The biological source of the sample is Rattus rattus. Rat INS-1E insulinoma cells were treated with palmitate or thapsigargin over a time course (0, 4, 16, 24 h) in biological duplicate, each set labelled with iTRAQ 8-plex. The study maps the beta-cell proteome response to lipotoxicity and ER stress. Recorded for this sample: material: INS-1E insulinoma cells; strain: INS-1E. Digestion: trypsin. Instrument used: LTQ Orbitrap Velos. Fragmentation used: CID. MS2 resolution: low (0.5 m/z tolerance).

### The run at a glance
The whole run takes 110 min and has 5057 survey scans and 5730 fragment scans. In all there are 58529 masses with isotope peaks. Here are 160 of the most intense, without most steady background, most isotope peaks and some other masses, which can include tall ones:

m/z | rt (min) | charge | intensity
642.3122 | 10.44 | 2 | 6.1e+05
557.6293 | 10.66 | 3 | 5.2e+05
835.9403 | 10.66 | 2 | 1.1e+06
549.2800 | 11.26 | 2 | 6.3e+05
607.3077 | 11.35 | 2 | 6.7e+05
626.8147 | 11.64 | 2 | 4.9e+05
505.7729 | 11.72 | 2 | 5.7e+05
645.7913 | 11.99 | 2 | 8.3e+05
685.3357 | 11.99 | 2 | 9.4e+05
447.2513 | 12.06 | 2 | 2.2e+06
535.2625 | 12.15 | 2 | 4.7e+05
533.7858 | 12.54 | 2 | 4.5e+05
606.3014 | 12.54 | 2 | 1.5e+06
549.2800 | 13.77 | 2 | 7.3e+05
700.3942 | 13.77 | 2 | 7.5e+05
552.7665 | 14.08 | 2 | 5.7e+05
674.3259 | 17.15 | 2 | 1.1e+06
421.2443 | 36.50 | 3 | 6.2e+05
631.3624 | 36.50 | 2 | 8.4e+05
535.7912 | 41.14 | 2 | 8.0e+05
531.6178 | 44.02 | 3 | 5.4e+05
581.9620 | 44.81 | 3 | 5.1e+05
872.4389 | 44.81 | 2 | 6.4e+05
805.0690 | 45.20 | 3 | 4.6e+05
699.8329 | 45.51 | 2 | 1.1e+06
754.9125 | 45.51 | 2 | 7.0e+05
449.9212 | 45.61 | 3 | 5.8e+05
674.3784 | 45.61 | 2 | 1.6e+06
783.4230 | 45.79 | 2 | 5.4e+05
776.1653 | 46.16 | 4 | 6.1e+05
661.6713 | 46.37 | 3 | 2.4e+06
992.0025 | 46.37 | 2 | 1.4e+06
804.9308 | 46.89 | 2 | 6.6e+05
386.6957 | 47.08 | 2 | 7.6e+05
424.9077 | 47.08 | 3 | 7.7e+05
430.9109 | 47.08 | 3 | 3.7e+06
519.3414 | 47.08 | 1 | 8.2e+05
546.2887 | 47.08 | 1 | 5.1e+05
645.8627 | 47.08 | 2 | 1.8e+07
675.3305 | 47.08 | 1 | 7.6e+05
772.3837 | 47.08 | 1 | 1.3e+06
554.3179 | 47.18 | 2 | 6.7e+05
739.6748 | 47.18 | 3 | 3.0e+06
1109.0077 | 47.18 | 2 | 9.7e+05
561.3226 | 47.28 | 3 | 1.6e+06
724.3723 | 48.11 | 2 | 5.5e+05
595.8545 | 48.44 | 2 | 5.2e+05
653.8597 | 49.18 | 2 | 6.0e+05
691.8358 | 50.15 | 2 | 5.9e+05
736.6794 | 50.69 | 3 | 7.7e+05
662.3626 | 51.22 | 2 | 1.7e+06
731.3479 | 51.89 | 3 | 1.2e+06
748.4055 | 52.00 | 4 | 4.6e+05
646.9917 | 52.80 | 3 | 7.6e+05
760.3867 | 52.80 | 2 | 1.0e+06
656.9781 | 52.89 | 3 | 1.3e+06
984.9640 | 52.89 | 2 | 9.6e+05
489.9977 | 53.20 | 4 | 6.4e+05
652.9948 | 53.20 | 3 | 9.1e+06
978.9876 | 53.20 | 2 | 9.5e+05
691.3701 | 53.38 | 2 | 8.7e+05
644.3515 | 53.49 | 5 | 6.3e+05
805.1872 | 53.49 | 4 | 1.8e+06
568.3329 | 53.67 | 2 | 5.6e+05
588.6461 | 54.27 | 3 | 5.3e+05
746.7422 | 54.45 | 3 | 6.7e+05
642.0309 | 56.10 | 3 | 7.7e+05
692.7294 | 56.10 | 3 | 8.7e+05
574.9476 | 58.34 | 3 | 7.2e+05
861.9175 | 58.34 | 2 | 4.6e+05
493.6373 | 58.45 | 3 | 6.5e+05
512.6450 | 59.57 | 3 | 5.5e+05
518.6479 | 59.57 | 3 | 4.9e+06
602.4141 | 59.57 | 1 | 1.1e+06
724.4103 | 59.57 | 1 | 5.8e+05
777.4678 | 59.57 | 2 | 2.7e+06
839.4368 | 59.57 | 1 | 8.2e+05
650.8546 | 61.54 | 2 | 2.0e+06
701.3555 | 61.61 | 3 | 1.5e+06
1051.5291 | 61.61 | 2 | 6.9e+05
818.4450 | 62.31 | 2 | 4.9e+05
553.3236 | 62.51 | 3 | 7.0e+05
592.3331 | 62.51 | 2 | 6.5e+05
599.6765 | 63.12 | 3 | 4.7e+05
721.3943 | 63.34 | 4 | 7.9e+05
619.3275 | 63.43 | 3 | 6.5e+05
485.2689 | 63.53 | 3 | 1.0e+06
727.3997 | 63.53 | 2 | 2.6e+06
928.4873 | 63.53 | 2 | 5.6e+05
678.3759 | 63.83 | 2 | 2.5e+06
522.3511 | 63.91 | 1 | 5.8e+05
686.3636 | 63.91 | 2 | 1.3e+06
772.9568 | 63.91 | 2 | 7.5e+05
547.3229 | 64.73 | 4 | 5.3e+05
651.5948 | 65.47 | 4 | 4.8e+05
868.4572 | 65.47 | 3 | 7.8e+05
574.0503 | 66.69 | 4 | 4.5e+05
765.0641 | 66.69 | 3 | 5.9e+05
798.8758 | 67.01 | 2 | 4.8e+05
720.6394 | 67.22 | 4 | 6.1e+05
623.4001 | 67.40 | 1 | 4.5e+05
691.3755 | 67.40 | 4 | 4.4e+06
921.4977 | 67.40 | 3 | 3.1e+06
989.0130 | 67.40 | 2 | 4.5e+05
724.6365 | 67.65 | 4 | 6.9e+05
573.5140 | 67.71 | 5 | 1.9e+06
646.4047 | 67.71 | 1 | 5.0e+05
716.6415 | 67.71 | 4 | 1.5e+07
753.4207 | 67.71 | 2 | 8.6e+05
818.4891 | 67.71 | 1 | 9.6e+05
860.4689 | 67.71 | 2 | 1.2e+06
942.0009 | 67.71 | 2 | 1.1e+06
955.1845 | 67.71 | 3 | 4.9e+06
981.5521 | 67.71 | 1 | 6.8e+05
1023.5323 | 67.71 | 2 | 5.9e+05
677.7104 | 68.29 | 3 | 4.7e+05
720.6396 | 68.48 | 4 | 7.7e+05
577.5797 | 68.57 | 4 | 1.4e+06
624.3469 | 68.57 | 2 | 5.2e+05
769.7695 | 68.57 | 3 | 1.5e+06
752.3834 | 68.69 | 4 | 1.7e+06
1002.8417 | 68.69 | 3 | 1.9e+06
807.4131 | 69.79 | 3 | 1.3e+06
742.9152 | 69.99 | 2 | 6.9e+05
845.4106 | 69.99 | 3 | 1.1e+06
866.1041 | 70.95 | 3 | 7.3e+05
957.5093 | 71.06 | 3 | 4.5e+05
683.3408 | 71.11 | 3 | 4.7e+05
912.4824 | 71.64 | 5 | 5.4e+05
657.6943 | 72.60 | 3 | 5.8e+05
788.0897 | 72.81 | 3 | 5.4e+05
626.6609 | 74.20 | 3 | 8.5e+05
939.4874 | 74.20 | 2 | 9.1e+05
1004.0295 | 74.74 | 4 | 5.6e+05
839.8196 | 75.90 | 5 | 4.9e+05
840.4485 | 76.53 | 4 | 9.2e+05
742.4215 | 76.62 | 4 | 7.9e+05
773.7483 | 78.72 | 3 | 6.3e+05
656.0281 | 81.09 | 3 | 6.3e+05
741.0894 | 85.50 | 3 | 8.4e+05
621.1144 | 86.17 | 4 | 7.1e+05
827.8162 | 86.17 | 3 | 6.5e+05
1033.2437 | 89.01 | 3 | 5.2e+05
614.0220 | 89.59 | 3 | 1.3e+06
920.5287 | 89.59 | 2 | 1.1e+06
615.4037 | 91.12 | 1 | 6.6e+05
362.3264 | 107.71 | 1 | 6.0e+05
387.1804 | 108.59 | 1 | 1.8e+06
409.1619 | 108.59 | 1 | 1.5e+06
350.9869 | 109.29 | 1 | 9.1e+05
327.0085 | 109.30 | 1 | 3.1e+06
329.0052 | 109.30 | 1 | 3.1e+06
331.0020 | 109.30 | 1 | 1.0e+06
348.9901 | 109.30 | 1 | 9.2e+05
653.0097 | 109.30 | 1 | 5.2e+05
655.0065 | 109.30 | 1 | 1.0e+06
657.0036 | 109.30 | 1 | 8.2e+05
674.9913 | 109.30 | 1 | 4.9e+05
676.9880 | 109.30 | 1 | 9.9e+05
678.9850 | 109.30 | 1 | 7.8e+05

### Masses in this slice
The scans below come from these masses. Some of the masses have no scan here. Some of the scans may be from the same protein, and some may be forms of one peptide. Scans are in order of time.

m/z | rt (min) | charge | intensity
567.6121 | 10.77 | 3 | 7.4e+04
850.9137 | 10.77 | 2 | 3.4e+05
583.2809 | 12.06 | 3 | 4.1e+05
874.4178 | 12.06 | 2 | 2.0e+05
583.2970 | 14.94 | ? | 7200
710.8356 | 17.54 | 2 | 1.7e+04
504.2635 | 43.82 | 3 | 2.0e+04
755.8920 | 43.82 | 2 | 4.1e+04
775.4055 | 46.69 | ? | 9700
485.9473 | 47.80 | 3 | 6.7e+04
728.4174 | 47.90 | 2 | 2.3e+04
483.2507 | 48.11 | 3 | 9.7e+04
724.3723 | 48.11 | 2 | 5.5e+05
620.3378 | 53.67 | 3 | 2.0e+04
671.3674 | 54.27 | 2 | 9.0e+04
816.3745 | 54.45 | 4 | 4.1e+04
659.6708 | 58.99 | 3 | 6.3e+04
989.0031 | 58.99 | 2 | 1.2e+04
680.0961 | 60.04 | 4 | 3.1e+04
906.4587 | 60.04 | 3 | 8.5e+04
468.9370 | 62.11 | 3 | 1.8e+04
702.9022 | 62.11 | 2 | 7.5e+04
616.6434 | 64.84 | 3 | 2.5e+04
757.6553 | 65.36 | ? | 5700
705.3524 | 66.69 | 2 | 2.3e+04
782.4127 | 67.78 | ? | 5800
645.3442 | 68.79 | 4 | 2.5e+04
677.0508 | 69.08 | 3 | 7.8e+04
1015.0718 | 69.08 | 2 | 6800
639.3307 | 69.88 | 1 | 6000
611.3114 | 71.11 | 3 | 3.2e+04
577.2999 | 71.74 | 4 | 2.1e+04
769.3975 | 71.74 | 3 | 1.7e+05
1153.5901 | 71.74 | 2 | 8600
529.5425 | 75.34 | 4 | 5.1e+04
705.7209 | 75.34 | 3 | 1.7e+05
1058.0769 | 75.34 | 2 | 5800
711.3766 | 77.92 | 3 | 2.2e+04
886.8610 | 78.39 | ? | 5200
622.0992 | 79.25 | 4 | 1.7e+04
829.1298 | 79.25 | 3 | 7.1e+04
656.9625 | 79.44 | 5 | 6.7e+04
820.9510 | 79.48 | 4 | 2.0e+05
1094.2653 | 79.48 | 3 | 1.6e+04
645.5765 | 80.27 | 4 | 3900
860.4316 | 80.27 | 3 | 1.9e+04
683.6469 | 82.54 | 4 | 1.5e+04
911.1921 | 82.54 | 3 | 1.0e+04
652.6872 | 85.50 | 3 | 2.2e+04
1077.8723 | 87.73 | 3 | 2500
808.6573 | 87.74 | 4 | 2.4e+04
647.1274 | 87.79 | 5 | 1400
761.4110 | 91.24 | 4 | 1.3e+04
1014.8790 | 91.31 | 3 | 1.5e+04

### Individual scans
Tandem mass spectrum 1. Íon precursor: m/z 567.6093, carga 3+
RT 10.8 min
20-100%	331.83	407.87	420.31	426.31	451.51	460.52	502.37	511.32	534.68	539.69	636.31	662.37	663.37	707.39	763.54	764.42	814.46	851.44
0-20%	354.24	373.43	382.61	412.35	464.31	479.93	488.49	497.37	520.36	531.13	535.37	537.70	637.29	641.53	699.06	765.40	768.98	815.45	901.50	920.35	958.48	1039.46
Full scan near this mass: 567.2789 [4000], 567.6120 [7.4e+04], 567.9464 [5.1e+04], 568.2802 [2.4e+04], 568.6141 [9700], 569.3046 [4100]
Labelled peaks:
ion	m/z
y4	464.31
y6	662.37
y6++	331.83
y7	763.54
y13++	641.53
b1	420.31
b3	636.31
b4	707.39
b5	764.42
b6	851.44
b8	1039.46
b8++	520.36
b8-H2O++	511.32
b3 13C	637.29
y6 13C	663.37
b5 13C	765.40
Best candidate: [+304.2054]-DSEAGSSTPTTSTR - 99%

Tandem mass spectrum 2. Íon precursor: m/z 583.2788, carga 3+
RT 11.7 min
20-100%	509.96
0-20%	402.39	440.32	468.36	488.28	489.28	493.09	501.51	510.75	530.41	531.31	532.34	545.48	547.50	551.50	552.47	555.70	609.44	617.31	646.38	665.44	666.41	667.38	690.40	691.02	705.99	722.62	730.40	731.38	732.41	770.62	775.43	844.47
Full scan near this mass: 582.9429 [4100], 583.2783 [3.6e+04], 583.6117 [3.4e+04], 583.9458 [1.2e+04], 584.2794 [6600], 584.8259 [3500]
Labelled peaks:
ion	m/z
y3	402.39
y4	531.31
y6	775.43
y8++	509.96
b1	468.36
b3	730.40
b7++	609.44
y4 13C	532.34
b3 13C	731.38
Best candidate: [+304.2054]-YM[+15.9949]DSREDEQVR - 98%

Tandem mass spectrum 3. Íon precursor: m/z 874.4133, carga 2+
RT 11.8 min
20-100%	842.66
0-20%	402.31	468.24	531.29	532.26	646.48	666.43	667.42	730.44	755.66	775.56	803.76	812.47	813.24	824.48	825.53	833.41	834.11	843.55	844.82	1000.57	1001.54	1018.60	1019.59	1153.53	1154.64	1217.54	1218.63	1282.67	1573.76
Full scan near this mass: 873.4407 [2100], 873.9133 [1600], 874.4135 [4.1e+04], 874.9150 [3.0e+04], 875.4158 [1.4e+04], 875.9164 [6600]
The same neutral mass as scan 2, in a different charge state and at about the same time. Shared peaks include scan 2's b3, y3 and y4.
Labelled peaks:
ion	m/z
y3	402.31
y4	531.29
y8	1018.60
b3	730.44
b7	1217.54
b10	1573.76
y8-H2O	1000.57
y4 13C	532.26
y8 13C	1019.59
b7 13C	1218.63
Best candidate: [+304.2054]-YM[+15.9949]DSREDEQVR - 90%

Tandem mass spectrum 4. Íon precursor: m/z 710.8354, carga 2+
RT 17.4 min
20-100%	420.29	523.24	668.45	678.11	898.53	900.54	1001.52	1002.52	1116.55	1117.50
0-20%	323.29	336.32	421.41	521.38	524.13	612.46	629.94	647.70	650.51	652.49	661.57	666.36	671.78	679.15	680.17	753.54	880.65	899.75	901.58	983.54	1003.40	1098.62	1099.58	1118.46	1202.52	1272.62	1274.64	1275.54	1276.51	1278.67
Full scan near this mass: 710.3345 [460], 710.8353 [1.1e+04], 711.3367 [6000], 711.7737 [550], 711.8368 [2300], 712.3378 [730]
Labelled peaks:
ion	m/z
y4	523.24
y5	652.49
y6	753.54
y7	900.54
y8	1001.52
b1	420.29
b2	521.38
b3	668.45
b5	898.53
y8-H2O	983.54
b3-H2O	650.51
b1 13C	421.41
y4 13C	524.13
y7 13C	901.58
y8 13C	1002.52
Best candidate: [+304.2054]-DTFTESC[+57.0215]TR - 99%

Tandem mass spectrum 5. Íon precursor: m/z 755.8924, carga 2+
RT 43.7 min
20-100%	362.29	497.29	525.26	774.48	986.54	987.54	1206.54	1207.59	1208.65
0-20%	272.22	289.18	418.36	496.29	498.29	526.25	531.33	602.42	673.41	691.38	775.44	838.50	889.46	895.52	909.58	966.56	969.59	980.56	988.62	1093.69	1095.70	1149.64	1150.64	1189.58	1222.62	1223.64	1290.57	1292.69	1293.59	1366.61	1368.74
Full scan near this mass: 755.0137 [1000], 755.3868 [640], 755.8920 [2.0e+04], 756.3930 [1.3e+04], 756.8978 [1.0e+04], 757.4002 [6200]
Labelled peaks:
ion	m/z
y2	289.18
y3	418.36
y4	531.33
y5	602.42
y6	673.41
y7	774.48
y8	889.46
y9	986.54
y10	1149.64
b1	362.29
b2	525.26
b5	838.50
b6	909.58
b7	980.56
b8	1093.69
b9	1222.62
y2-NH3	272.22
y9-NH3	969.59
a2	497.29
b2 13C	526.25
y7 13C	775.44
y9 13C	987.54
y10 13C	1150.64
b9 13C	1223.64
Best candidate: [+304.2054]-GYPDTAALENR - 99%

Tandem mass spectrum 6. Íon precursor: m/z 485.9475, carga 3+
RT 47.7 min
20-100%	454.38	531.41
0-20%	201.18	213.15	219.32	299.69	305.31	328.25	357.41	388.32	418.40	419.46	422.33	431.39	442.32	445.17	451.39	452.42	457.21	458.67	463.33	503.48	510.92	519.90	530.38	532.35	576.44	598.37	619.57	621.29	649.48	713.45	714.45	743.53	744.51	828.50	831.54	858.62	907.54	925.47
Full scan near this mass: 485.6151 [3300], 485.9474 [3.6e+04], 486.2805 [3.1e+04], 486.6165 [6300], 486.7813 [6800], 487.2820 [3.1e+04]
Labelled peaks:
ion	m/z
y1	451.39
y2	598.37
y2++	299.69
y3	713.45
y3++	357.41
y4	828.50
y5++	463.33
y6++	519.90
b1	418.40
b2	531.41
b4	743.53
b5	858.62
y5-H2O++	454.38
y6-H2O++	510.92
b1 13C	419.46
y1 13C	452.42
b2 13C	532.35
y3 13C	714.45
Best candidate: [+304.2054]-LLPDDM[+15.9949]K[+304.2054] - 99%

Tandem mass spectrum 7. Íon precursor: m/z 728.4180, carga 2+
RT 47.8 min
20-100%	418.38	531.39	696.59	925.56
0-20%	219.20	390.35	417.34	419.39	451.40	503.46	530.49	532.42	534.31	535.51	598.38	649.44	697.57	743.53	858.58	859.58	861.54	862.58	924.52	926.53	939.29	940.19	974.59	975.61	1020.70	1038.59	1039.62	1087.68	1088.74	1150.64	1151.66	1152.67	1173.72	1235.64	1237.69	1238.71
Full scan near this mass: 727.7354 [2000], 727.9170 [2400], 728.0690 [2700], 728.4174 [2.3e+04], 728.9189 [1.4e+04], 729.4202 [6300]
The same neutral mass as scan 6, at another charge and at about the same time. Recurring here: scan 6's b1, b2, b4, b5, y1 and y2.
Labelled peaks:
ion	m/z
y1	451.40
y2	598.38
y5	925.56
y6	1038.59
b1	418.38
b2	531.39
b4	743.53
b5	858.58
y6-H2O	1020.70
a1	390.35
a2	503.46
b1 13C	419.39
b2 13C	532.42
b5 13C	859.58
y5 13C	926.53
y6 13C	1039.62
Best candidate: [+304.2054]-LLPDDM[+15.9949]K[+304.2054] - 95%

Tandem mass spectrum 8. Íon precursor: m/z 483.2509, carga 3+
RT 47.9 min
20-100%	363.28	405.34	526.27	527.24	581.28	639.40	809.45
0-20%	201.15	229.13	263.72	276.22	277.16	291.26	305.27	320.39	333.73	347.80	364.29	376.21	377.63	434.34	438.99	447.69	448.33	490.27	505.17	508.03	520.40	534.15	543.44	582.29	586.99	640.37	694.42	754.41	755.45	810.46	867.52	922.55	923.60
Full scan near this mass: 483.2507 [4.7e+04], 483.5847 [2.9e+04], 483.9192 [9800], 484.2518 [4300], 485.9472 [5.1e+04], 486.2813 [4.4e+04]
Labelled peaks:
ion	m/z
y2	276.22
y3	363.28
y4	526.27
y4++	263.72
y5	639.40
y5++	320.39
y6	754.41
y7	867.52
y8++	508.03
b1	434.34
b2	581.28
b2++	291.26
b3	694.42
b4	809.45
b4++	405.34
b5	922.55
b6++	543.44
b7++	586.99
y3 13C	364.29
y4 13C	527.24
b2 13C	582.29
y5 13C	640.37
y6 13C	755.45
b4 13C	810.46
b5 13C	923.60
Best candidate: [+304.2054]-EM[+15.9949]IDIYSTR - 99%

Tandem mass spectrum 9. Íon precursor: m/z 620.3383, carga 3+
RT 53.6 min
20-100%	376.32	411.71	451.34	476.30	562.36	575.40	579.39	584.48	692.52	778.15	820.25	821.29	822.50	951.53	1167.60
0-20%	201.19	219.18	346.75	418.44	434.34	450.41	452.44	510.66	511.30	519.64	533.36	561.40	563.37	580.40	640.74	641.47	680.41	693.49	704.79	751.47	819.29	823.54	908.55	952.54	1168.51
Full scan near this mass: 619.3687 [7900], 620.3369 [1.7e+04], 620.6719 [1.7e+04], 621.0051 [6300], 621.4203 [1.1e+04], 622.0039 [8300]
Labelled peaks:
ion	m/z
y1	451.34
y2	579.39
y3	692.52
y3++	346.75
y5	908.55
b1	434.34
b2	533.36
b3	680.41
b4	751.47
b4++	376.32
b6	951.53
b6++	476.30
b8	1167.60
b8++	584.48
b9++	640.74
y2-H2O	561.40
y2-NH3	562.36
b8-H2O++	575.40
b5++ or y4++	411.71
y6++ or b7++	519.64
y1 13C	452.44
y2-NH3 13C	563.37
y2 13C	580.40
y3 13C	693.49
b6 13C	952.54
b8 13C	1168.51
Best candidate: [+304.2054]-EVM[+15.9949]AAESELQK[+304.2054] - 99%

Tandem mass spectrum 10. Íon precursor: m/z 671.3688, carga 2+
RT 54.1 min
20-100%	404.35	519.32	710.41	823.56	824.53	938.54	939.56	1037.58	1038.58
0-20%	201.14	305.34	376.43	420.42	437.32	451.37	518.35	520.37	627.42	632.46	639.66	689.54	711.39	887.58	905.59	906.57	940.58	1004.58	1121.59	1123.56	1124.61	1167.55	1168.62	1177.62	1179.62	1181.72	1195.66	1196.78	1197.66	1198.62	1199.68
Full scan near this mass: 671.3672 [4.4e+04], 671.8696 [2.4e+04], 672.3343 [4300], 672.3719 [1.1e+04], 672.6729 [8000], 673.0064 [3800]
Labelled peaks:
ion	m/z
y3	437.32
y6	710.41
y7	823.56
y8	938.54
b1	404.35
b2	519.32
b3	632.46
b4	689.54
b6	905.59
b7	1004.58
b8	1167.55
y3-NH3	420.42
b6-H2O	887.58
a1	376.43
b2 13C	520.37
y6 13C	711.39
y7 13C	824.53
b6 13C	906.57
y8 13C	939.56
b8 13C	1168.62
Best candidate: [+304.2054]-VDLGSEVYR - 99%

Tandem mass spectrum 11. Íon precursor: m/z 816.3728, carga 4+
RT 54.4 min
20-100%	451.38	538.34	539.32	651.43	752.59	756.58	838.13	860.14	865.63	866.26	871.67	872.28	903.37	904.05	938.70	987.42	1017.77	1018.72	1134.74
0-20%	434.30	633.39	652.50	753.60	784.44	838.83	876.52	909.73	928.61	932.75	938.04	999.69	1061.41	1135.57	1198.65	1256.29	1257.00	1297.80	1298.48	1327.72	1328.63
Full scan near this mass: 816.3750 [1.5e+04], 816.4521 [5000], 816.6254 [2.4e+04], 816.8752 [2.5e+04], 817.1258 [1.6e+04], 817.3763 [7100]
Labelled peaks:
ion	m/z
y1	451.38
y2	538.34
y3	651.43
y4	752.59
y14++	987.42
b14++	1017.77
b15++	1061.41
b16++	1134.74
b18++	1256.29
y1-NH3	434.30
y3-H2O	633.39
b13-H2O++	928.61
b19-H2O++	1297.80
y2 13C	539.32
y3 13C	652.50
y4 13C	753.60
Best candidate: [+304.2054]-SYEDQLSM[+31.9898]MSDHLC[+57.0215]SM[+15.9949]NETLSK[+304.2054] - 15%; [+304.2054]-SYEDQLSMM[+31.9898]SDHLC[+57.0215]SM[+15.9949]NETLSK[+304.2054] - 10%; [+304.2054]-SYEDQLSM[+31.9898]M[+15.9949]SDHLC[+57.0215]SMNETLSK[+304.2054] - 5%; other - 70%
Localization is not certain.

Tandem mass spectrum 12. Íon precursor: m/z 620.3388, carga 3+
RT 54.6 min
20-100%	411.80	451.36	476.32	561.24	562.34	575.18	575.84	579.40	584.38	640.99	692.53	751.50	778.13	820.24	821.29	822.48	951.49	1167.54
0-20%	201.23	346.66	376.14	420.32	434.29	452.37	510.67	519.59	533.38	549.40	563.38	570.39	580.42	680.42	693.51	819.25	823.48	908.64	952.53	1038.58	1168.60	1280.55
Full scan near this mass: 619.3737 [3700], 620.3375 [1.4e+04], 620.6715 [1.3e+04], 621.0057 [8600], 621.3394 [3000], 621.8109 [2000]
The same precursor as scan 9. The peaks in common include that scan's b8, b8++, b9++, y1, y2, y3, y3++ and y5.
Labelled peaks:
ion	m/z
y1	451.36
y2	579.40
y3	692.53
y3++	346.66
y5	908.64
y6++	519.59
b1	434.29
b2	533.38
b3	680.42
b4	751.50
b5++	411.80
b6	951.49
b6++	476.32
b7	1038.58
b8	1167.54
b8++	584.38
b9	1280.55
b9++	640.99
y2-NH3	562.34
b8-H2O++	575.18
y1 13C	452.37
y2-NH3 13C	563.38
y2 13C	580.42
y3 13C	693.51
b6 13C	952.53
b8 13C	1168.60
Best candidate: [+304.2054]-EVM[+15.9949]AAESELQK[+304.2054] - 99%

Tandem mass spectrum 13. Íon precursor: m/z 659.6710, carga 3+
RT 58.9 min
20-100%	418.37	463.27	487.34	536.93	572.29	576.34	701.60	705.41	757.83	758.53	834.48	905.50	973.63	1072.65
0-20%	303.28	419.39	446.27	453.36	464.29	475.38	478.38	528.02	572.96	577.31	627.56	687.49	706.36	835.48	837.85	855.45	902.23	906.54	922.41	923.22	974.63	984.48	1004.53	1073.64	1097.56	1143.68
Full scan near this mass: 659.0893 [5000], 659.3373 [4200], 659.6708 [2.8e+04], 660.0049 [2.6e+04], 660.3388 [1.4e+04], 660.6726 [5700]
Labelled peaks:
ion	m/z
y2	303.28
y3	463.27
y4	576.34
y5	705.41
y6	834.48
y7	905.50
y7++	453.36
y8	1004.53
b1	418.37
b2	475.38
b7	973.63
b7++	487.34
b8	1072.65
b8++	536.93
b9	1143.68
b11++	701.60
b12++	757.83
b13++	837.85
b14++	902.23
y3-NH3	446.27
y5-H2O	687.49
b7-H2O++	478.38
b8-H2O++	528.02
b9++ or b3	572.29
b1 13C	419.39
y3 13C	464.29
y4 13C	577.31
y5 13C	706.36
y6 13C	835.48
y7 13C	906.54
b7 13C	974.63
b8 13C	1073.64
Best candidate: [+304.2054]-LGPGQSEVAEELC[+57.0215]QR - 99%

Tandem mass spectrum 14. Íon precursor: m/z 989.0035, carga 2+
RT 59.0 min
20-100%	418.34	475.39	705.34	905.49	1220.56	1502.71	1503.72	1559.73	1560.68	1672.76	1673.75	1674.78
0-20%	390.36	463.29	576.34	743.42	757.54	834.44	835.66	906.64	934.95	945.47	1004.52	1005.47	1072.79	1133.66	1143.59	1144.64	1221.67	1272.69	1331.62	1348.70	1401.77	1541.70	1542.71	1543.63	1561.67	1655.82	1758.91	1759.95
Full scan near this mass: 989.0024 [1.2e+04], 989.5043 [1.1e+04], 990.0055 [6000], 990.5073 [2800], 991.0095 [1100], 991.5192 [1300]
Same neutral mass as scan 13, in a different charge state and at about the same time. Recurring here: that scan's b8, b9, y3, y4, y5, y6, y7 and y8.
Labelled peaks:
ion	m/z
y3	463.29
y4	576.34
y5	705.34
y6	834.44
y7	905.49
y8	1004.52
y9	1133.66
y10	1220.56
y11	1348.70
y13	1502.71
y14	1559.73
b1	418.34
b2	475.39
b5	757.54
b8	1072.79
b9	1143.59
b10	1272.69
b11	1401.77
y11-NH3	1331.62
y14-H2O	1541.70
y14-NH3	1542.71
a1	390.36
a7	945.47
y7 13C	906.64
y8 13C	1005.47
b9 13C	1144.64
y10 13C	1221.67
y13 13C	1503.72
y14-NH3 13C	1543.63
y14 13C	1560.68
Best candidate: [+304.2054]-LGPGQSEVAEELC[+57.0215]QR - 99%

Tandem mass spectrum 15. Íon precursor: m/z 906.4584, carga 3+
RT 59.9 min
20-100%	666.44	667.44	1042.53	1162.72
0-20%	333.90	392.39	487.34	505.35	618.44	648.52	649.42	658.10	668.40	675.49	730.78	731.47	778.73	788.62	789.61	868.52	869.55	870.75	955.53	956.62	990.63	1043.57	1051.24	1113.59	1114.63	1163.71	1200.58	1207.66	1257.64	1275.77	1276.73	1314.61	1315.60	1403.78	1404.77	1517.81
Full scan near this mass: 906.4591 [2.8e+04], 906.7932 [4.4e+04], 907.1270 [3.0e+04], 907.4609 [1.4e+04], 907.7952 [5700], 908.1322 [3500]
Labelled peaks:
ion	m/z
y6	666.44
y6++	333.90
y8	868.52
y9	955.53
y10	1042.53
y11	1113.59
y12	1200.58
y13	1257.64
y14	1314.61
y14++	658.10
b1	392.39
b2	505.35
b3	618.44
b4	675.49
b5	788.62
b7	990.63
b9	1162.72
b10	1275.77
b11	1403.78
b13	1517.81
b2-H2O	487.34
y6 13C	667.44
b5 13C	789.61
y8 13C	869.55
y10 13C	1043.57
y11 13C	1114.63
b10 13C	1276.73
y14 13C	1315.60
b11 13C	1404.77
Best candidate: [+304.2054]-SLLGLDSGDLQGGSASSSDPGTHVR - 99%

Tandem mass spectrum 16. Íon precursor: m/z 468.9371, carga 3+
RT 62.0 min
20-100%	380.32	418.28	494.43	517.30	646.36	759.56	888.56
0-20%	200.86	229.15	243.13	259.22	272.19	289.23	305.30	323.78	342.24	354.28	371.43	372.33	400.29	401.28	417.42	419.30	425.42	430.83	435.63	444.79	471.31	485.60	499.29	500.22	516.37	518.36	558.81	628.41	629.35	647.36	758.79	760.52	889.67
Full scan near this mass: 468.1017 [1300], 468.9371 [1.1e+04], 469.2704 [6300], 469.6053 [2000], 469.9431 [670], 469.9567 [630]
Labelled peaks:
ion	m/z
y2	289.23
y3	418.28
y4	517.30
y5	646.36
y5++	323.78
b4	759.56
y2-NH3	272.19
y3-H2O	400.29
y3-NH3	401.28
y6++ or b4++	380.32
y8++ or b6++	494.43
b5 or y7	888.56
y3 13C	419.30
y4 13C	518.36
y5 13C	647.36
b4 13C	760.52
Best candidate: [+304.2054]-IVELEVENR - 99%

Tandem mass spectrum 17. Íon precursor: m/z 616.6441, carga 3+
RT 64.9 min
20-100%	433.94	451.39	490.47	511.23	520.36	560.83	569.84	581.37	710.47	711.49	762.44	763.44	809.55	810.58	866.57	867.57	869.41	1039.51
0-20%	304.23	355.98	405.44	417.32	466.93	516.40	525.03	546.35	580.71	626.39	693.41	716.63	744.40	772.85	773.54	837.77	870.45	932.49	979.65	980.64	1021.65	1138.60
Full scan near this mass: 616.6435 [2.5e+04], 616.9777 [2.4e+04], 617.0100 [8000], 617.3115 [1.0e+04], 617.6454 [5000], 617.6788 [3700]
Labelled peaks:
ion	m/z
y2	304.23
y3	417.32
y4	546.35
y6	869.41
y8	1039.51
y8++	520.36
y9	1138.60
y9++	569.84
y10++	626.39
b3	710.47
b4	809.55
b4++	405.44
b5	866.57
b5++	433.94
b6	979.65
b6++	490.47
b9++	716.63
b10++	772.85
b11++	837.77
b4 13C	810.58
b5 13C	867.57
y6 13C	870.45
b6 13C	980.64
Best candidate: [+304.2054]-EYIVGLC[+57.0215]M[+31.9898]EIER - 90%

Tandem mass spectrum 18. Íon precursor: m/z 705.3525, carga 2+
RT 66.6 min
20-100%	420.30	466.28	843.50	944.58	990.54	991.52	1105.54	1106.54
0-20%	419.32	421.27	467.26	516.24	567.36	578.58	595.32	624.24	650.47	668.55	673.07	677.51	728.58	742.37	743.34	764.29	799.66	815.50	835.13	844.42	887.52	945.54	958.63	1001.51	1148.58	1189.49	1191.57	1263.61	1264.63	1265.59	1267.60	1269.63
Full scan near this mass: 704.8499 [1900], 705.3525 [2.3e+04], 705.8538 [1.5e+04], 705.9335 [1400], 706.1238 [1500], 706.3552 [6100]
Labelled peaks:
ion	m/z
y4	466.28
y5	595.32
y6	742.37
y7	843.50
y8	990.54
b1	420.30
b2	567.36
b3	668.55
b4	815.50
b5	944.58
b6	1001.51
b7	1148.58
b3-H2O	650.47
b1 13C	421.27
y4 13C	467.26
y6 13C	743.34
y7 13C	844.42
b5 13C	945.54
y8 13C	991.52
Best candidate: [+304.2054]-DFTFEGFSR - 99%

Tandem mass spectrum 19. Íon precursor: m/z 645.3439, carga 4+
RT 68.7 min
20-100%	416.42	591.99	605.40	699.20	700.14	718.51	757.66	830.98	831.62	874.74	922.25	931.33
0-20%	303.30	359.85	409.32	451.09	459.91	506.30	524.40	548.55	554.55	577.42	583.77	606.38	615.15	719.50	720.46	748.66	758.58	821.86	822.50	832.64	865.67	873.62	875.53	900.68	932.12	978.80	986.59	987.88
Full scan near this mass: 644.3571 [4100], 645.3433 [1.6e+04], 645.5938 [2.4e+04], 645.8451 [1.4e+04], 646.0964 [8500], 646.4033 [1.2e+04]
Labelled peaks:
ion	m/z
y3	409.32
y4	524.40
y7++	591.99
y9++	700.14
y10++	757.66
y11++	830.98
y11+++	554.55
y12++	874.74
y13++	931.33
y14++	987.88
b2	506.30
b3	605.40
b3++	303.30
b4	718.51
b4++	359.85
b5	831.62
b5++	416.42
b6++	459.91
b10++	699.20
y10-H2O++	748.66
y11-H2O++	821.86
y12-H2O++	865.67
y13-H2O++	922.25
y14-H2O++	978.80
b6-H2O	900.68
a3	577.42
b3 13C	606.38
b4 13C	719.50
b5 13C	832.64
Best candidate: [+304.2054]-SNVLLSFDDTPEK[+304.2054]DSFR - 99%

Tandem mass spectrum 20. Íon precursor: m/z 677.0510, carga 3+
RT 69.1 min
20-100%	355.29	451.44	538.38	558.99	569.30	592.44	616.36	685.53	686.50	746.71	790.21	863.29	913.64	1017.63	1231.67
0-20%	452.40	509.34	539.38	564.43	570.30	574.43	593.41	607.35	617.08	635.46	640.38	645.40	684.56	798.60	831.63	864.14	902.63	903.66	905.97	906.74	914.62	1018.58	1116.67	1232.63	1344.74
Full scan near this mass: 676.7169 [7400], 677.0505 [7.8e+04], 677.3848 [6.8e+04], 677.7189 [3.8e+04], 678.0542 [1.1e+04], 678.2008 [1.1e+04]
Labelled peaks:
ion	m/z
y1	451.44
y2	538.38
y3	685.53
y4	798.60
y5	913.64
b3	592.44
b6	831.63
b7	902.63
b8	1017.63
b8++	509.34
b9	1116.67
b9++	558.99
b10	1231.67
b10++	616.36
b11	1344.74
b12++	746.71
b13++	790.21
b3-H2O	574.43
b4-H2O	645.40
b10-H2O++	607.35
y1 13C	452.40
y2 13C	539.38
b3 13C	593.41
y3 13C	686.50
b7 13C	903.66
y5 13C	914.62
b8 13C	1018.58
b10 13C	1232.63
Best candidate: [+304.2054]-SSLAPAADVDIFSK[+304.2054] - 99%

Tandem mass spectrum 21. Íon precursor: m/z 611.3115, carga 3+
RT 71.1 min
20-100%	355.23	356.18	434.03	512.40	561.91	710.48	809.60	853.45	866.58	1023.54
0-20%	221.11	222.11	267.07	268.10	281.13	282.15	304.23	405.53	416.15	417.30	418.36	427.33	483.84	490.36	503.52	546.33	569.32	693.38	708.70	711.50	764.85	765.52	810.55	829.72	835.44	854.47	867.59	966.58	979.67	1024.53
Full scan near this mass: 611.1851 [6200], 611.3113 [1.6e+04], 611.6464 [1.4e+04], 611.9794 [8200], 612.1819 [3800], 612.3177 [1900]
Against scan 17, the neutral mass is about 16.00 Da lighter. The peaks in common include that scan's b4, b5, b5++, b6, b6++, y2, y3 and y4. Shifted by that mass, divided by the ion's charge: scan 17's b9++ to 708.70, b10++ to 764.85, b11++ to 829.72, y6 to 853.45, y8 to 1023.54.
Labelled peaks:
ion	m/z
y2	304.23
y3	417.30
y4	546.33
y5	693.38
y6	853.45
y6++	427.33
y7	966.58
y7++	483.84
y8	1023.54
y8++	512.40
y9++	561.91
b3	710.48
b4	809.60
b5	866.58
b5++	434.03
b6	979.67
b6++	490.36
b9++	708.70
b10++	764.85
b11++	829.72
y6-H2O	835.44
y8-H2O++	503.52
a2	569.32
b3 13C	711.50
b4 13C	810.55
y6 13C	854.47
b5 13C	867.59
y8 13C	1024.53
Best candidate: [+304.2054]-EYIVGLC[+57.0215]M[+15.9949]EIER - 99%

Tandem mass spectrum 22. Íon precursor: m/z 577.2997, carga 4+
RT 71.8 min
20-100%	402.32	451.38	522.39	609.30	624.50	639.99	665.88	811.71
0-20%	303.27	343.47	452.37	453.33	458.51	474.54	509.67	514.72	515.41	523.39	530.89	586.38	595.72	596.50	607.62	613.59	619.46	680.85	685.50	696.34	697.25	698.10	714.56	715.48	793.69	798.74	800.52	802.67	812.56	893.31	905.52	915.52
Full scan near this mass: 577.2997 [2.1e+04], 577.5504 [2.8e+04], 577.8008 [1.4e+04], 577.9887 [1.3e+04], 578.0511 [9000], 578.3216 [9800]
Labelled peaks:
ion	m/z
y1	451.38
y2	522.39
y3	685.50
y3++	343.47
y4	800.52
y8++	639.99
y9++	696.34
y11++	798.74
b6	915.52
b7++	514.72
b10++	697.25
b12++	811.71
b13++	893.31
b12-H2O++	802.67
y1 13C	452.37
y2 13C	523.39
Best candidate: [+304.2054]-TTGFGM[+15.9949]IYDSLDYAK[+304.2054] - 99%

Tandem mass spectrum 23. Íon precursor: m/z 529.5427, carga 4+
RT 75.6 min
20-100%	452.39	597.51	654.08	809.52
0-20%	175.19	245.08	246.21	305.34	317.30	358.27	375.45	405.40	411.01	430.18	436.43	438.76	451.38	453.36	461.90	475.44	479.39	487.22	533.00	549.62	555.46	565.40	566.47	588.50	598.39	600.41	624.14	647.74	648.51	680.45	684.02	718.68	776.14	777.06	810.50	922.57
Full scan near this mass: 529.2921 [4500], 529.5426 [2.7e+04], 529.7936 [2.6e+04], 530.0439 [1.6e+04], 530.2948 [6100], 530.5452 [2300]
Labelled peaks:
ion	m/z
y1	175.19
y2	246.21
y3	317.30
y4++	375.45
y5++	411.01
y6++	475.44
y7++	533.00
y8++	597.51
y9++	654.08
y10++	718.68
y11++	776.14
b1	452.39
b2	565.40
b3	680.45
b4	809.52
b5	922.57
b5++	461.90
b8++	648.51
b9++	684.02
y8-H2O++	588.50
b1 13C	453.36
b2 13C	566.47
b4 13C	810.50
Best candidate: [+304.2054]-FLDELEDEAK[+304.2054]AAR - 99%

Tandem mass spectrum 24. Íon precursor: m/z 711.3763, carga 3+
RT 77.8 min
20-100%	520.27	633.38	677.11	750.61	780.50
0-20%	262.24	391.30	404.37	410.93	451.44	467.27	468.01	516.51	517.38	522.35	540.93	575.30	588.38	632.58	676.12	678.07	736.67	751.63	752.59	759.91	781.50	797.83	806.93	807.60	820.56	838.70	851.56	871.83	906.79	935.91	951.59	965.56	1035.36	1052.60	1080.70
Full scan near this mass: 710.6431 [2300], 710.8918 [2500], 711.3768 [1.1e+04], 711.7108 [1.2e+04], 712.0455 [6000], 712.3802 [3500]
Labelled peaks:
ion	m/z
y2	262.24
y3	391.30
y4	520.27
y5	633.38
y6	780.50
y7	851.56
y8	965.56
y9	1052.60
b1	404.37
b2	517.38
b3	588.38
b5	838.70
b6	951.59
b7	1080.70
b7++	540.93
b10++	677.11
b11++	750.61
b12++	806.93
b13++	871.83
b5-H2O	820.56
b9-H2O++	632.58
y6 13C	781.50
Best candidate: [+304.2054]-VLAYSIESNAFIEESR - 99%

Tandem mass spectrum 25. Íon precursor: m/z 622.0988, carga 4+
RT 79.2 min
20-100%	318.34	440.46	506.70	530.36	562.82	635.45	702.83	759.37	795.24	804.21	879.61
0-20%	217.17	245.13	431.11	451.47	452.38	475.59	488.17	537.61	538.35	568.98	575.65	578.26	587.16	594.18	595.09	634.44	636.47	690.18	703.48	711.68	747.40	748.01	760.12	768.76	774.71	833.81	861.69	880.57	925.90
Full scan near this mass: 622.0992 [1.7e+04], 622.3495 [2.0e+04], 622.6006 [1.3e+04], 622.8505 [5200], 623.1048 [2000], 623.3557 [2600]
Labelled peaks:
ion	m/z
y1	451.47
y2	538.35
y3	635.45
y3++	318.34
y5	879.61
y5++	440.46
y10++	690.18
y11++	747.40
y13++	833.81
b12++	768.76
b13++	804.21
y5-H2O	861.69
b9-H2O++	594.18
b11-H2O++	702.83
b13-H2O++	795.24
y15++ or b15++	925.90
y5 13C	880.57
Best candidate: [+304.2054]-TTELATADPFALAPFPSK[+304.2054] - 99%

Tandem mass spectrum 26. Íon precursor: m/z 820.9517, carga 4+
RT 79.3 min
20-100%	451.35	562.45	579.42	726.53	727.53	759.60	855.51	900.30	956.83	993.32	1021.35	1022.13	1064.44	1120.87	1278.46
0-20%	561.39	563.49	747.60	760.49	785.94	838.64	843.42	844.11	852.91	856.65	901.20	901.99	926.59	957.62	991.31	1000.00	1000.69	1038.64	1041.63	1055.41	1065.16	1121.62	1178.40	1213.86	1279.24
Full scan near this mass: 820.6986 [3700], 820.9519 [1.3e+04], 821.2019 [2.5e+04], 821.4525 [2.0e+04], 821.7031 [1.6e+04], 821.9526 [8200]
Labelled peaks:
ion	m/z
y1	451.35
y2	579.42
y3	726.53
y4	855.51
y5	926.59
y6	1041.63
b7++	759.60
b9++	843.42
b10++	900.30
b11++	956.83
b12++	1000.00
b13++	1064.44
b14++	1120.87
b15++	1178.40
b16++	1213.86
b17++	1278.46
y2-H2O	561.39
y2-NH3	562.45
b12-H2O++	991.31
b13-H2O++	1055.41
y2-NH3 13C	563.49
y3 13C	727.53
y4 13C	856.65
Best candidate: [+304.2054]-M[+15.9949]IFEDEK[+304.2054]PALLSQIDAEFQK[+304.2054] - 99%

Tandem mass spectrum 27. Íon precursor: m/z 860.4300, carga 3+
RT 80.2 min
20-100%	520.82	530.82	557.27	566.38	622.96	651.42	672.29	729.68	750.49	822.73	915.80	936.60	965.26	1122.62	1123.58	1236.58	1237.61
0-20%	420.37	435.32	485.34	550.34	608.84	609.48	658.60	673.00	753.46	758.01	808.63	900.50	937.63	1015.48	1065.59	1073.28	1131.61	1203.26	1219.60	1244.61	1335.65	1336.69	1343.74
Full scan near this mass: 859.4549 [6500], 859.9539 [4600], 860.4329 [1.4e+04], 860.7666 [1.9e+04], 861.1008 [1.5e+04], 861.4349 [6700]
Labelled peaks:
ion	m/z
y3	435.32
y4	550.34
y5	651.42
y6	750.49
y8	936.60
y9	1065.59
y10	1122.62
y11	1236.58
y12	1335.65
b1	420.37
b2	557.27
b4	753.46
b5	900.50
b6++	530.82
b7	1131.61
b7++	566.38
b8	1244.61
b8++	622.96
b9	1343.74
b10++	729.68
b11++	758.01
b12++	822.73
b14++	915.80
b15++	965.26
b16++	1015.48
b17++	1073.28
b19++	1203.26
y11-NH3	1219.60
y8 13C	937.63
y10 13C	1123.58
y11 13C	1237.61
y12 13C	1336.69
Best candidate: [+304.2054]-DHPVFC[+57.0215]ALVNGEGEVTDFLR - 99%

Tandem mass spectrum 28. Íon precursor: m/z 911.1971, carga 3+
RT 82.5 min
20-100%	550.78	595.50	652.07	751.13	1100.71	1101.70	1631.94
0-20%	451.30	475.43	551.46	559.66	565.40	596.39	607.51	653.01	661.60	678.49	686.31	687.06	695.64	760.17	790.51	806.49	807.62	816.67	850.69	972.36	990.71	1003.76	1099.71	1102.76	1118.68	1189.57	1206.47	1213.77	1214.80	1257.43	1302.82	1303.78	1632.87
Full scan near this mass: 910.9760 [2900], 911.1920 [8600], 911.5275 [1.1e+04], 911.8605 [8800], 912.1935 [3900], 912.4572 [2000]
Labelled peaks:
ion	m/z
y1	451.30
y2	565.40
y3	678.49
y6	1003.76
y7	1100.71
y7++	550.78
y8	1213.77
y8++	607.51
b2	475.43
b5	790.51
b7	990.71
b8	1118.68
b9++	595.50
b10	1302.82
b10++	652.07
b11++	695.64
b12++	760.17
b13	1631.94
b13++	816.67
b11-H2O++	686.31
b12-H2O++	751.13
y7 13C	1101.70
y8 13C	1214.80
b10 13C	1303.78
b13 13C	1632.87
Best candidate: [+304.2054]-AVSVESLQALSELPPEVLNK[+304.2054] - 99%

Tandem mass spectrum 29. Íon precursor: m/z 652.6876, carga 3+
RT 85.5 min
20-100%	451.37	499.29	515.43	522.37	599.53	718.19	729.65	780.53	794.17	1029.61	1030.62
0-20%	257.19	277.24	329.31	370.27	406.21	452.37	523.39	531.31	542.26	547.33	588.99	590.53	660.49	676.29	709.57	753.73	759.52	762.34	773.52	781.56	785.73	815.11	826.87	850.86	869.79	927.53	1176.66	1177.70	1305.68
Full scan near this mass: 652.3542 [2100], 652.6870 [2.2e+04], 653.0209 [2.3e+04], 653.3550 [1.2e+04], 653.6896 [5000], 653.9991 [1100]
Labelled peaks: none made
Best candidate: unknown

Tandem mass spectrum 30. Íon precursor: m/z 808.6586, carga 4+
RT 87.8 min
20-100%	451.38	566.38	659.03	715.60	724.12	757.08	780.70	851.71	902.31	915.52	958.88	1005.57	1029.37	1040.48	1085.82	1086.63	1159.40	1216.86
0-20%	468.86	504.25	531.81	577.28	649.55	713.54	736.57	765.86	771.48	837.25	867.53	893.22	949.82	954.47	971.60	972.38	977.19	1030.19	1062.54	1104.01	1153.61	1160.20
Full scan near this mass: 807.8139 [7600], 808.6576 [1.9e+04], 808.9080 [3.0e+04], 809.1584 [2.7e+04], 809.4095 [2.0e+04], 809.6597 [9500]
Labelled peaks:
ion	m/z
y1	451.38
y2	566.38
y3	713.54
y5	915.52
y6	1062.54
y6++	531.81
y9++	724.12
y10++	780.70
y12++	851.71
y13++	902.31
y14++	958.88
y15++	1040.48
y16++	1104.01
y16+++	736.57
b4	649.55
b6	867.53
b7	954.47
b9	1153.61
b10++	659.03
b12++	765.86
b14++	837.25
b16++	971.60
b17++	1029.37
b18++	1085.82
b19++	1159.40
b20++	1216.86
b12-H2O++	757.08
Best candidate: [+304.2054]-ASGEM[+15.9949]ASAQYITAALRDLFDSM[+15.9949]DK[+304.2054] - 99%

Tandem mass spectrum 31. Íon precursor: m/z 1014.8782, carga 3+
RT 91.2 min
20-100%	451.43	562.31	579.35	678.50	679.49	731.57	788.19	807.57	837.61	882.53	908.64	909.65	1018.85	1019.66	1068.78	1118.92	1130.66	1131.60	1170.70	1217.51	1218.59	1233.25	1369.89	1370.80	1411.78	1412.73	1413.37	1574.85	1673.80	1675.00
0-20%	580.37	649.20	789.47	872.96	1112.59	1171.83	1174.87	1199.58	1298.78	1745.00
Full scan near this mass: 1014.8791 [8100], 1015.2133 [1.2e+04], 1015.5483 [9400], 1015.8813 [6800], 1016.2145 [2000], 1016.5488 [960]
Labelled peaks:
ion	m/z
y1	451.43
y2	579.35
y3	678.50
y4	807.57
y5	908.64
y7	1170.70
y8	1298.78
y9	1369.89
b5	882.53
b7	1130.66
b8	1217.51
b10++	731.57
b11	1574.85
b11++	788.19
b12	1673.80
b12++	837.61
b13	1745.00
b13++	872.96
b15++	1018.85
b17++	1118.92
y4-H2O	789.47
b7-H2O	1112.59
b8-H2O	1199.58
y3 13C	679.49
y5 13C	909.65
b7 13C	1131.60
y7 13C	1171.83
b8 13C	1218.59
y9 13C	1370.80
b12 13C	1675.00
Best candidate: [+304.2054]-AEEFTTFSPFLVAQYVTEVQK[+304.2054] - 99%

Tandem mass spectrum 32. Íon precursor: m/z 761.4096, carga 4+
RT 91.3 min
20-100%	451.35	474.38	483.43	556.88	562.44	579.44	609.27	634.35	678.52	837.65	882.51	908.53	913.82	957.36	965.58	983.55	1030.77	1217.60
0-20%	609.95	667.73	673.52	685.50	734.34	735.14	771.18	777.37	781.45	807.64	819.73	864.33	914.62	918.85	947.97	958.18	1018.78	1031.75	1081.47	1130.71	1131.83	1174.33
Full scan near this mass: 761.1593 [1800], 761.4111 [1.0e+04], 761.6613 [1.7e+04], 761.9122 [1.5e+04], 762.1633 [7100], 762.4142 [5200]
The same neutral mass as scan 31, in a different charge state and at about the same time. The peaks in common include scan 31's b8, b12++, b15++, y1, y2, y3, y4 and y5.
Labelled peaks:
ion	m/z
y1	451.35
y2	579.44
y3	678.52
y4	807.64
y5	908.53
y9++	685.50
y13++	913.82
y14++	957.36
y15++	1030.77
y16++	1081.47
b3	634.35
b4	781.45
b5	882.51
b6	983.55
b7	1130.71
b8	1217.60
b12++	837.65
b15++	1018.78
y2-NH3	562.44
b6-H2O	965.58
b18-H2O++	1174.33
Best candidate: [+304.2054]-AEEFTTFSPFLVAQYVTEVQK[+304.2054] - 99%

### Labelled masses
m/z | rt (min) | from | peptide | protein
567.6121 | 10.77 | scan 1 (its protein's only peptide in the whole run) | [+304.2054]-DSEAGSSTPTTSTR | Smarca4 (rests on one peptide)
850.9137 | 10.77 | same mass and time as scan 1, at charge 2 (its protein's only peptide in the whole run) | [+304.2054]-DSEAGSSTPTTSTR | Smarca4 (rests on one peptide)
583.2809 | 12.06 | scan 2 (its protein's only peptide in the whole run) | [+304.2054]-YM[+15.9949]DSREDEQVR | Efl1 (rests on one peptide)
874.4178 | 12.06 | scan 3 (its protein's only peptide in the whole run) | [+304.2054]-YM[+15.9949]DSREDEQVR | Efl1 (rests on one peptide)
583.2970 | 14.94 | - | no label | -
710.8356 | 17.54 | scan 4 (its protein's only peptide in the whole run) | [+304.2054]-DTFTESC[+57.0215]TR | Myo15b (rests on one peptide)
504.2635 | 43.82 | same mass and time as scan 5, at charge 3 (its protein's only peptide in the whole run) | [+304.2054]-GYPDTAALENR | Ncor2 (rests on one peptide)
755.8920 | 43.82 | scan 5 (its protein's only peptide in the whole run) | [+304.2054]-GYPDTAALENR | Ncor2 (rests on one peptide)
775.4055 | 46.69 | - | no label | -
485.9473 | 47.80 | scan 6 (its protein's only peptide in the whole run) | [+304.2054]-LLPDDM[+15.9949]K[+304.2054] | Acsl5 (rests on one peptide)
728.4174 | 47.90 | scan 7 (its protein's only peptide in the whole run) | [+304.2054]-LLPDDM[+15.9949]K[+304.2054] | Acsl5 (rests on one peptide)
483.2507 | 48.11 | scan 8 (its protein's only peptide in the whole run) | [+304.2054]-EM[+15.9949]IDIYSTR | Psmd3 (rests on one peptide)
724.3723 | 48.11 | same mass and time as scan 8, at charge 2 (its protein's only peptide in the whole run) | [+304.2054]-EM[+15.9949]IDIYSTR | Psmd3 (rests on one peptide)
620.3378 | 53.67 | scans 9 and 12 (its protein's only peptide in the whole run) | [+304.2054]-EVM[+15.9949]AAESELQK[+304.2054] | Dpcd (rests on one peptide)
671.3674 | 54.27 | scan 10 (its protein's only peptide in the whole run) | [+304.2054]-VDLGSEVYR | Pdlim4 (rests on one peptide)
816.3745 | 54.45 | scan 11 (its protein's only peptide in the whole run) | [+304.2054]-SYEDQLSM[+31.9898]MSDHLC[+57.0215]SM[+15.9949]NETLSK[+304.2054] (only a guess) | Ppp1r21, if the peptide is right (rests on one peptide)
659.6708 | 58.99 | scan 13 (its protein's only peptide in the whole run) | [+304.2054]-LGPGQSEVAEELC[+57.0215]QR | Pde4dip (rests on one peptide)
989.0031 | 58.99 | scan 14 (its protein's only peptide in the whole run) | [+304.2054]-LGPGQSEVAEELC[+57.0215]QR | Pde4dip (rests on one peptide)
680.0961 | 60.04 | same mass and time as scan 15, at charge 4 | [+304.2054]-SLLGLDSGDLQGGSASSSDPGTHVR | Tsc2
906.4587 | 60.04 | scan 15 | [+304.2054]-SLLGLDSGDLQGGSASSSDPGTHVR | Tsc2
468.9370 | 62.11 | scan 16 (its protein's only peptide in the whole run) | [+304.2054]-IVELEVENR | Mtcl2 (rests on one peptide)
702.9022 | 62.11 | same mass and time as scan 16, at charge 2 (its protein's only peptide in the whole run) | [+304.2054]-IVELEVENR | Mtcl2 (rests on one peptide)
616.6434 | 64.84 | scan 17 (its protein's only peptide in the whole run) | [+304.2054]-EYIVGLC[+57.0215]M[+31.9898]EIER | Copa (rests on one peptide)
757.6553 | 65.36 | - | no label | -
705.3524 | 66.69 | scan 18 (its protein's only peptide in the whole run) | [+304.2054]-DFTFEGFSR | Zer1 (rests on one peptide)
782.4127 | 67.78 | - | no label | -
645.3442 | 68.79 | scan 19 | [+304.2054]-SNVLLSFDDTPEK[+304.2054]DSFR | Tsc2
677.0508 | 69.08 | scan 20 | [+304.2054]-SSLAPAADVDIFSK[+304.2054] | RCG55996 (A6IAZ6)
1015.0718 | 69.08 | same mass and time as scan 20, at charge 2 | [+304.2054]-SSLAPAADVDIFSK[+304.2054] | RCG55996 (A6IAZ6)
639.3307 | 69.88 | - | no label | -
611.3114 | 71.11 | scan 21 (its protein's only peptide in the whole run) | [+304.2054]-EYIVGLC[+57.0215]M[+15.9949]EIER | Copa (rests on one peptide)
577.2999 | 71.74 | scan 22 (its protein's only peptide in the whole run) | [+304.2054]-TTGFGM[+15.9949]IYDSLDYAK[+304.2054] | Rps24 (rests on one peptide)
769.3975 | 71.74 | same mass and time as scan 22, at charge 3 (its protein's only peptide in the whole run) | [+304.2054]-TTGFGM[+15.9949]IYDSLDYAK[+304.2054] | Rps24 (rests on one peptide)
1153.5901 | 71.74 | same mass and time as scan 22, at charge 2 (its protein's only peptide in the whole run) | [+304.2054]-TTGFGM[+15.9949]IYDSLDYAK[+304.2054] | Rps24 (rests on one peptide)
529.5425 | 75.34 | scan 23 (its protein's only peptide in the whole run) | [+304.2054]-FLDELEDEAK[+304.2054]AAR | Coa3 (rests on one peptide)
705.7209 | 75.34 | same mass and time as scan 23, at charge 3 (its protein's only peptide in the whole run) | [+304.2054]-FLDELEDEAK[+304.2054]AAR | Coa3 (rests on one peptide)
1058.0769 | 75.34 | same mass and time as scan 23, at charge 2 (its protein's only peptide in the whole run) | [+304.2054]-FLDELEDEAK[+304.2054]AAR | Coa3 (rests on one peptide)
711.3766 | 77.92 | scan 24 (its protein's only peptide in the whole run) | [+304.2054]-VLAYSIESNAFIEESR | Samd4b (rests on one peptide)
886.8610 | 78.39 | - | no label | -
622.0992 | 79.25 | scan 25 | [+304.2054]-TTELATADPFALAPFPSK[+304.2054] | RCG55996 (A6IAZ6)
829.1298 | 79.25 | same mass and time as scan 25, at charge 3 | [+304.2054]-TTELATADPFALAPFPSK[+304.2054] | RCG55996 (A6IAZ6)
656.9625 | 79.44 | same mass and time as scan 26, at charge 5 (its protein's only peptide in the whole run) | [+304.2054]-M[+15.9949]IFEDEK[+304.2054]PALLSQIDAEFQK[+304.2054] | Ckap5 (rests on one peptide)
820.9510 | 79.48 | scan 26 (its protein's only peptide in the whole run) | [+304.2054]-M[+15.9949]IFEDEK[+304.2054]PALLSQIDAEFQK[+304.2054] | Ckap5 (rests on one peptide)
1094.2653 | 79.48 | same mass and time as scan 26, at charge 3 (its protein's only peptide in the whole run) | [+304.2054]-M[+15.9949]IFEDEK[+304.2054]PALLSQIDAEFQK[+304.2054] | Ckap5 (rests on one peptide)
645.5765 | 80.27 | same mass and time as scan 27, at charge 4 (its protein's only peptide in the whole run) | [+304.2054]-DHPVFC[+57.0215]ALVNGEGEVTDFLR | Supt6h (rests on one peptide)
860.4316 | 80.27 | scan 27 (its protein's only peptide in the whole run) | [+304.2054]-DHPVFC[+57.0215]ALVNGEGEVTDFLR | Supt6h (rests on one peptide)
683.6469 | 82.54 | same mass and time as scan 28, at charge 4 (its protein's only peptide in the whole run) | [+304.2054]-AVSVESLQALSELPPEVLNK[+304.2054] | Cul7 (rests on one peptide)
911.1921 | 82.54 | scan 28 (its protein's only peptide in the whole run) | [+304.2054]-AVSVESLQALSELPPEVLNK[+304.2054] | Cul7 (rests on one peptide)
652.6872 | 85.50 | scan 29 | no label | -
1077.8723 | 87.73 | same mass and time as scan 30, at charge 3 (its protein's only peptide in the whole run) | [+304.2054]-ASGEM[+15.9949]ASAQYITAALRDLFDSM[+15.9949]DK[+304.2054] | Usp14 (rests on one peptide)
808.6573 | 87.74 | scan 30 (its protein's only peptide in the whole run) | [+304.2054]-ASGEM[+15.9949]ASAQYITAALRDLFDSM[+15.9949]DK[+304.2054] | Usp14 (rests on one peptide)
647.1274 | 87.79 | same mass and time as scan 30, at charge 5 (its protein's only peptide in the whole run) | [+304.2054]-ASGEM[+15.9949]ASAQYITAALRDLFDSM[+15.9949]DK[+304.2054] | Usp14 (rests on one peptide)
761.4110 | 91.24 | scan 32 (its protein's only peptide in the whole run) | [+304.2054]-AEEFTTFSPFLVAQYVTEVQK[+304.2054] | Urb2 (rests on one peptide)
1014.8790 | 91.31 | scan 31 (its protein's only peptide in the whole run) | [+304.2054]-AEEFTTFSPFLVAQYVTEVQK[+304.2054] | Urb2 (rests on one peptide)

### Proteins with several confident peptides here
- Scans 15 and 19: 2 peptides of TSC complex subunit 2 (Tsc2, A0A0G2JSL4, Rattus norvegicus). These scans cover residues 998-1014 and 1158-1182 of its 1888 residues.
- Scans 20 and 25: 2 peptides of RCG55996 (rCG_55996, A6IAZ6, Rattus norvegicus). These scans cover residues 668-681 and 868-885 of its 891 residues.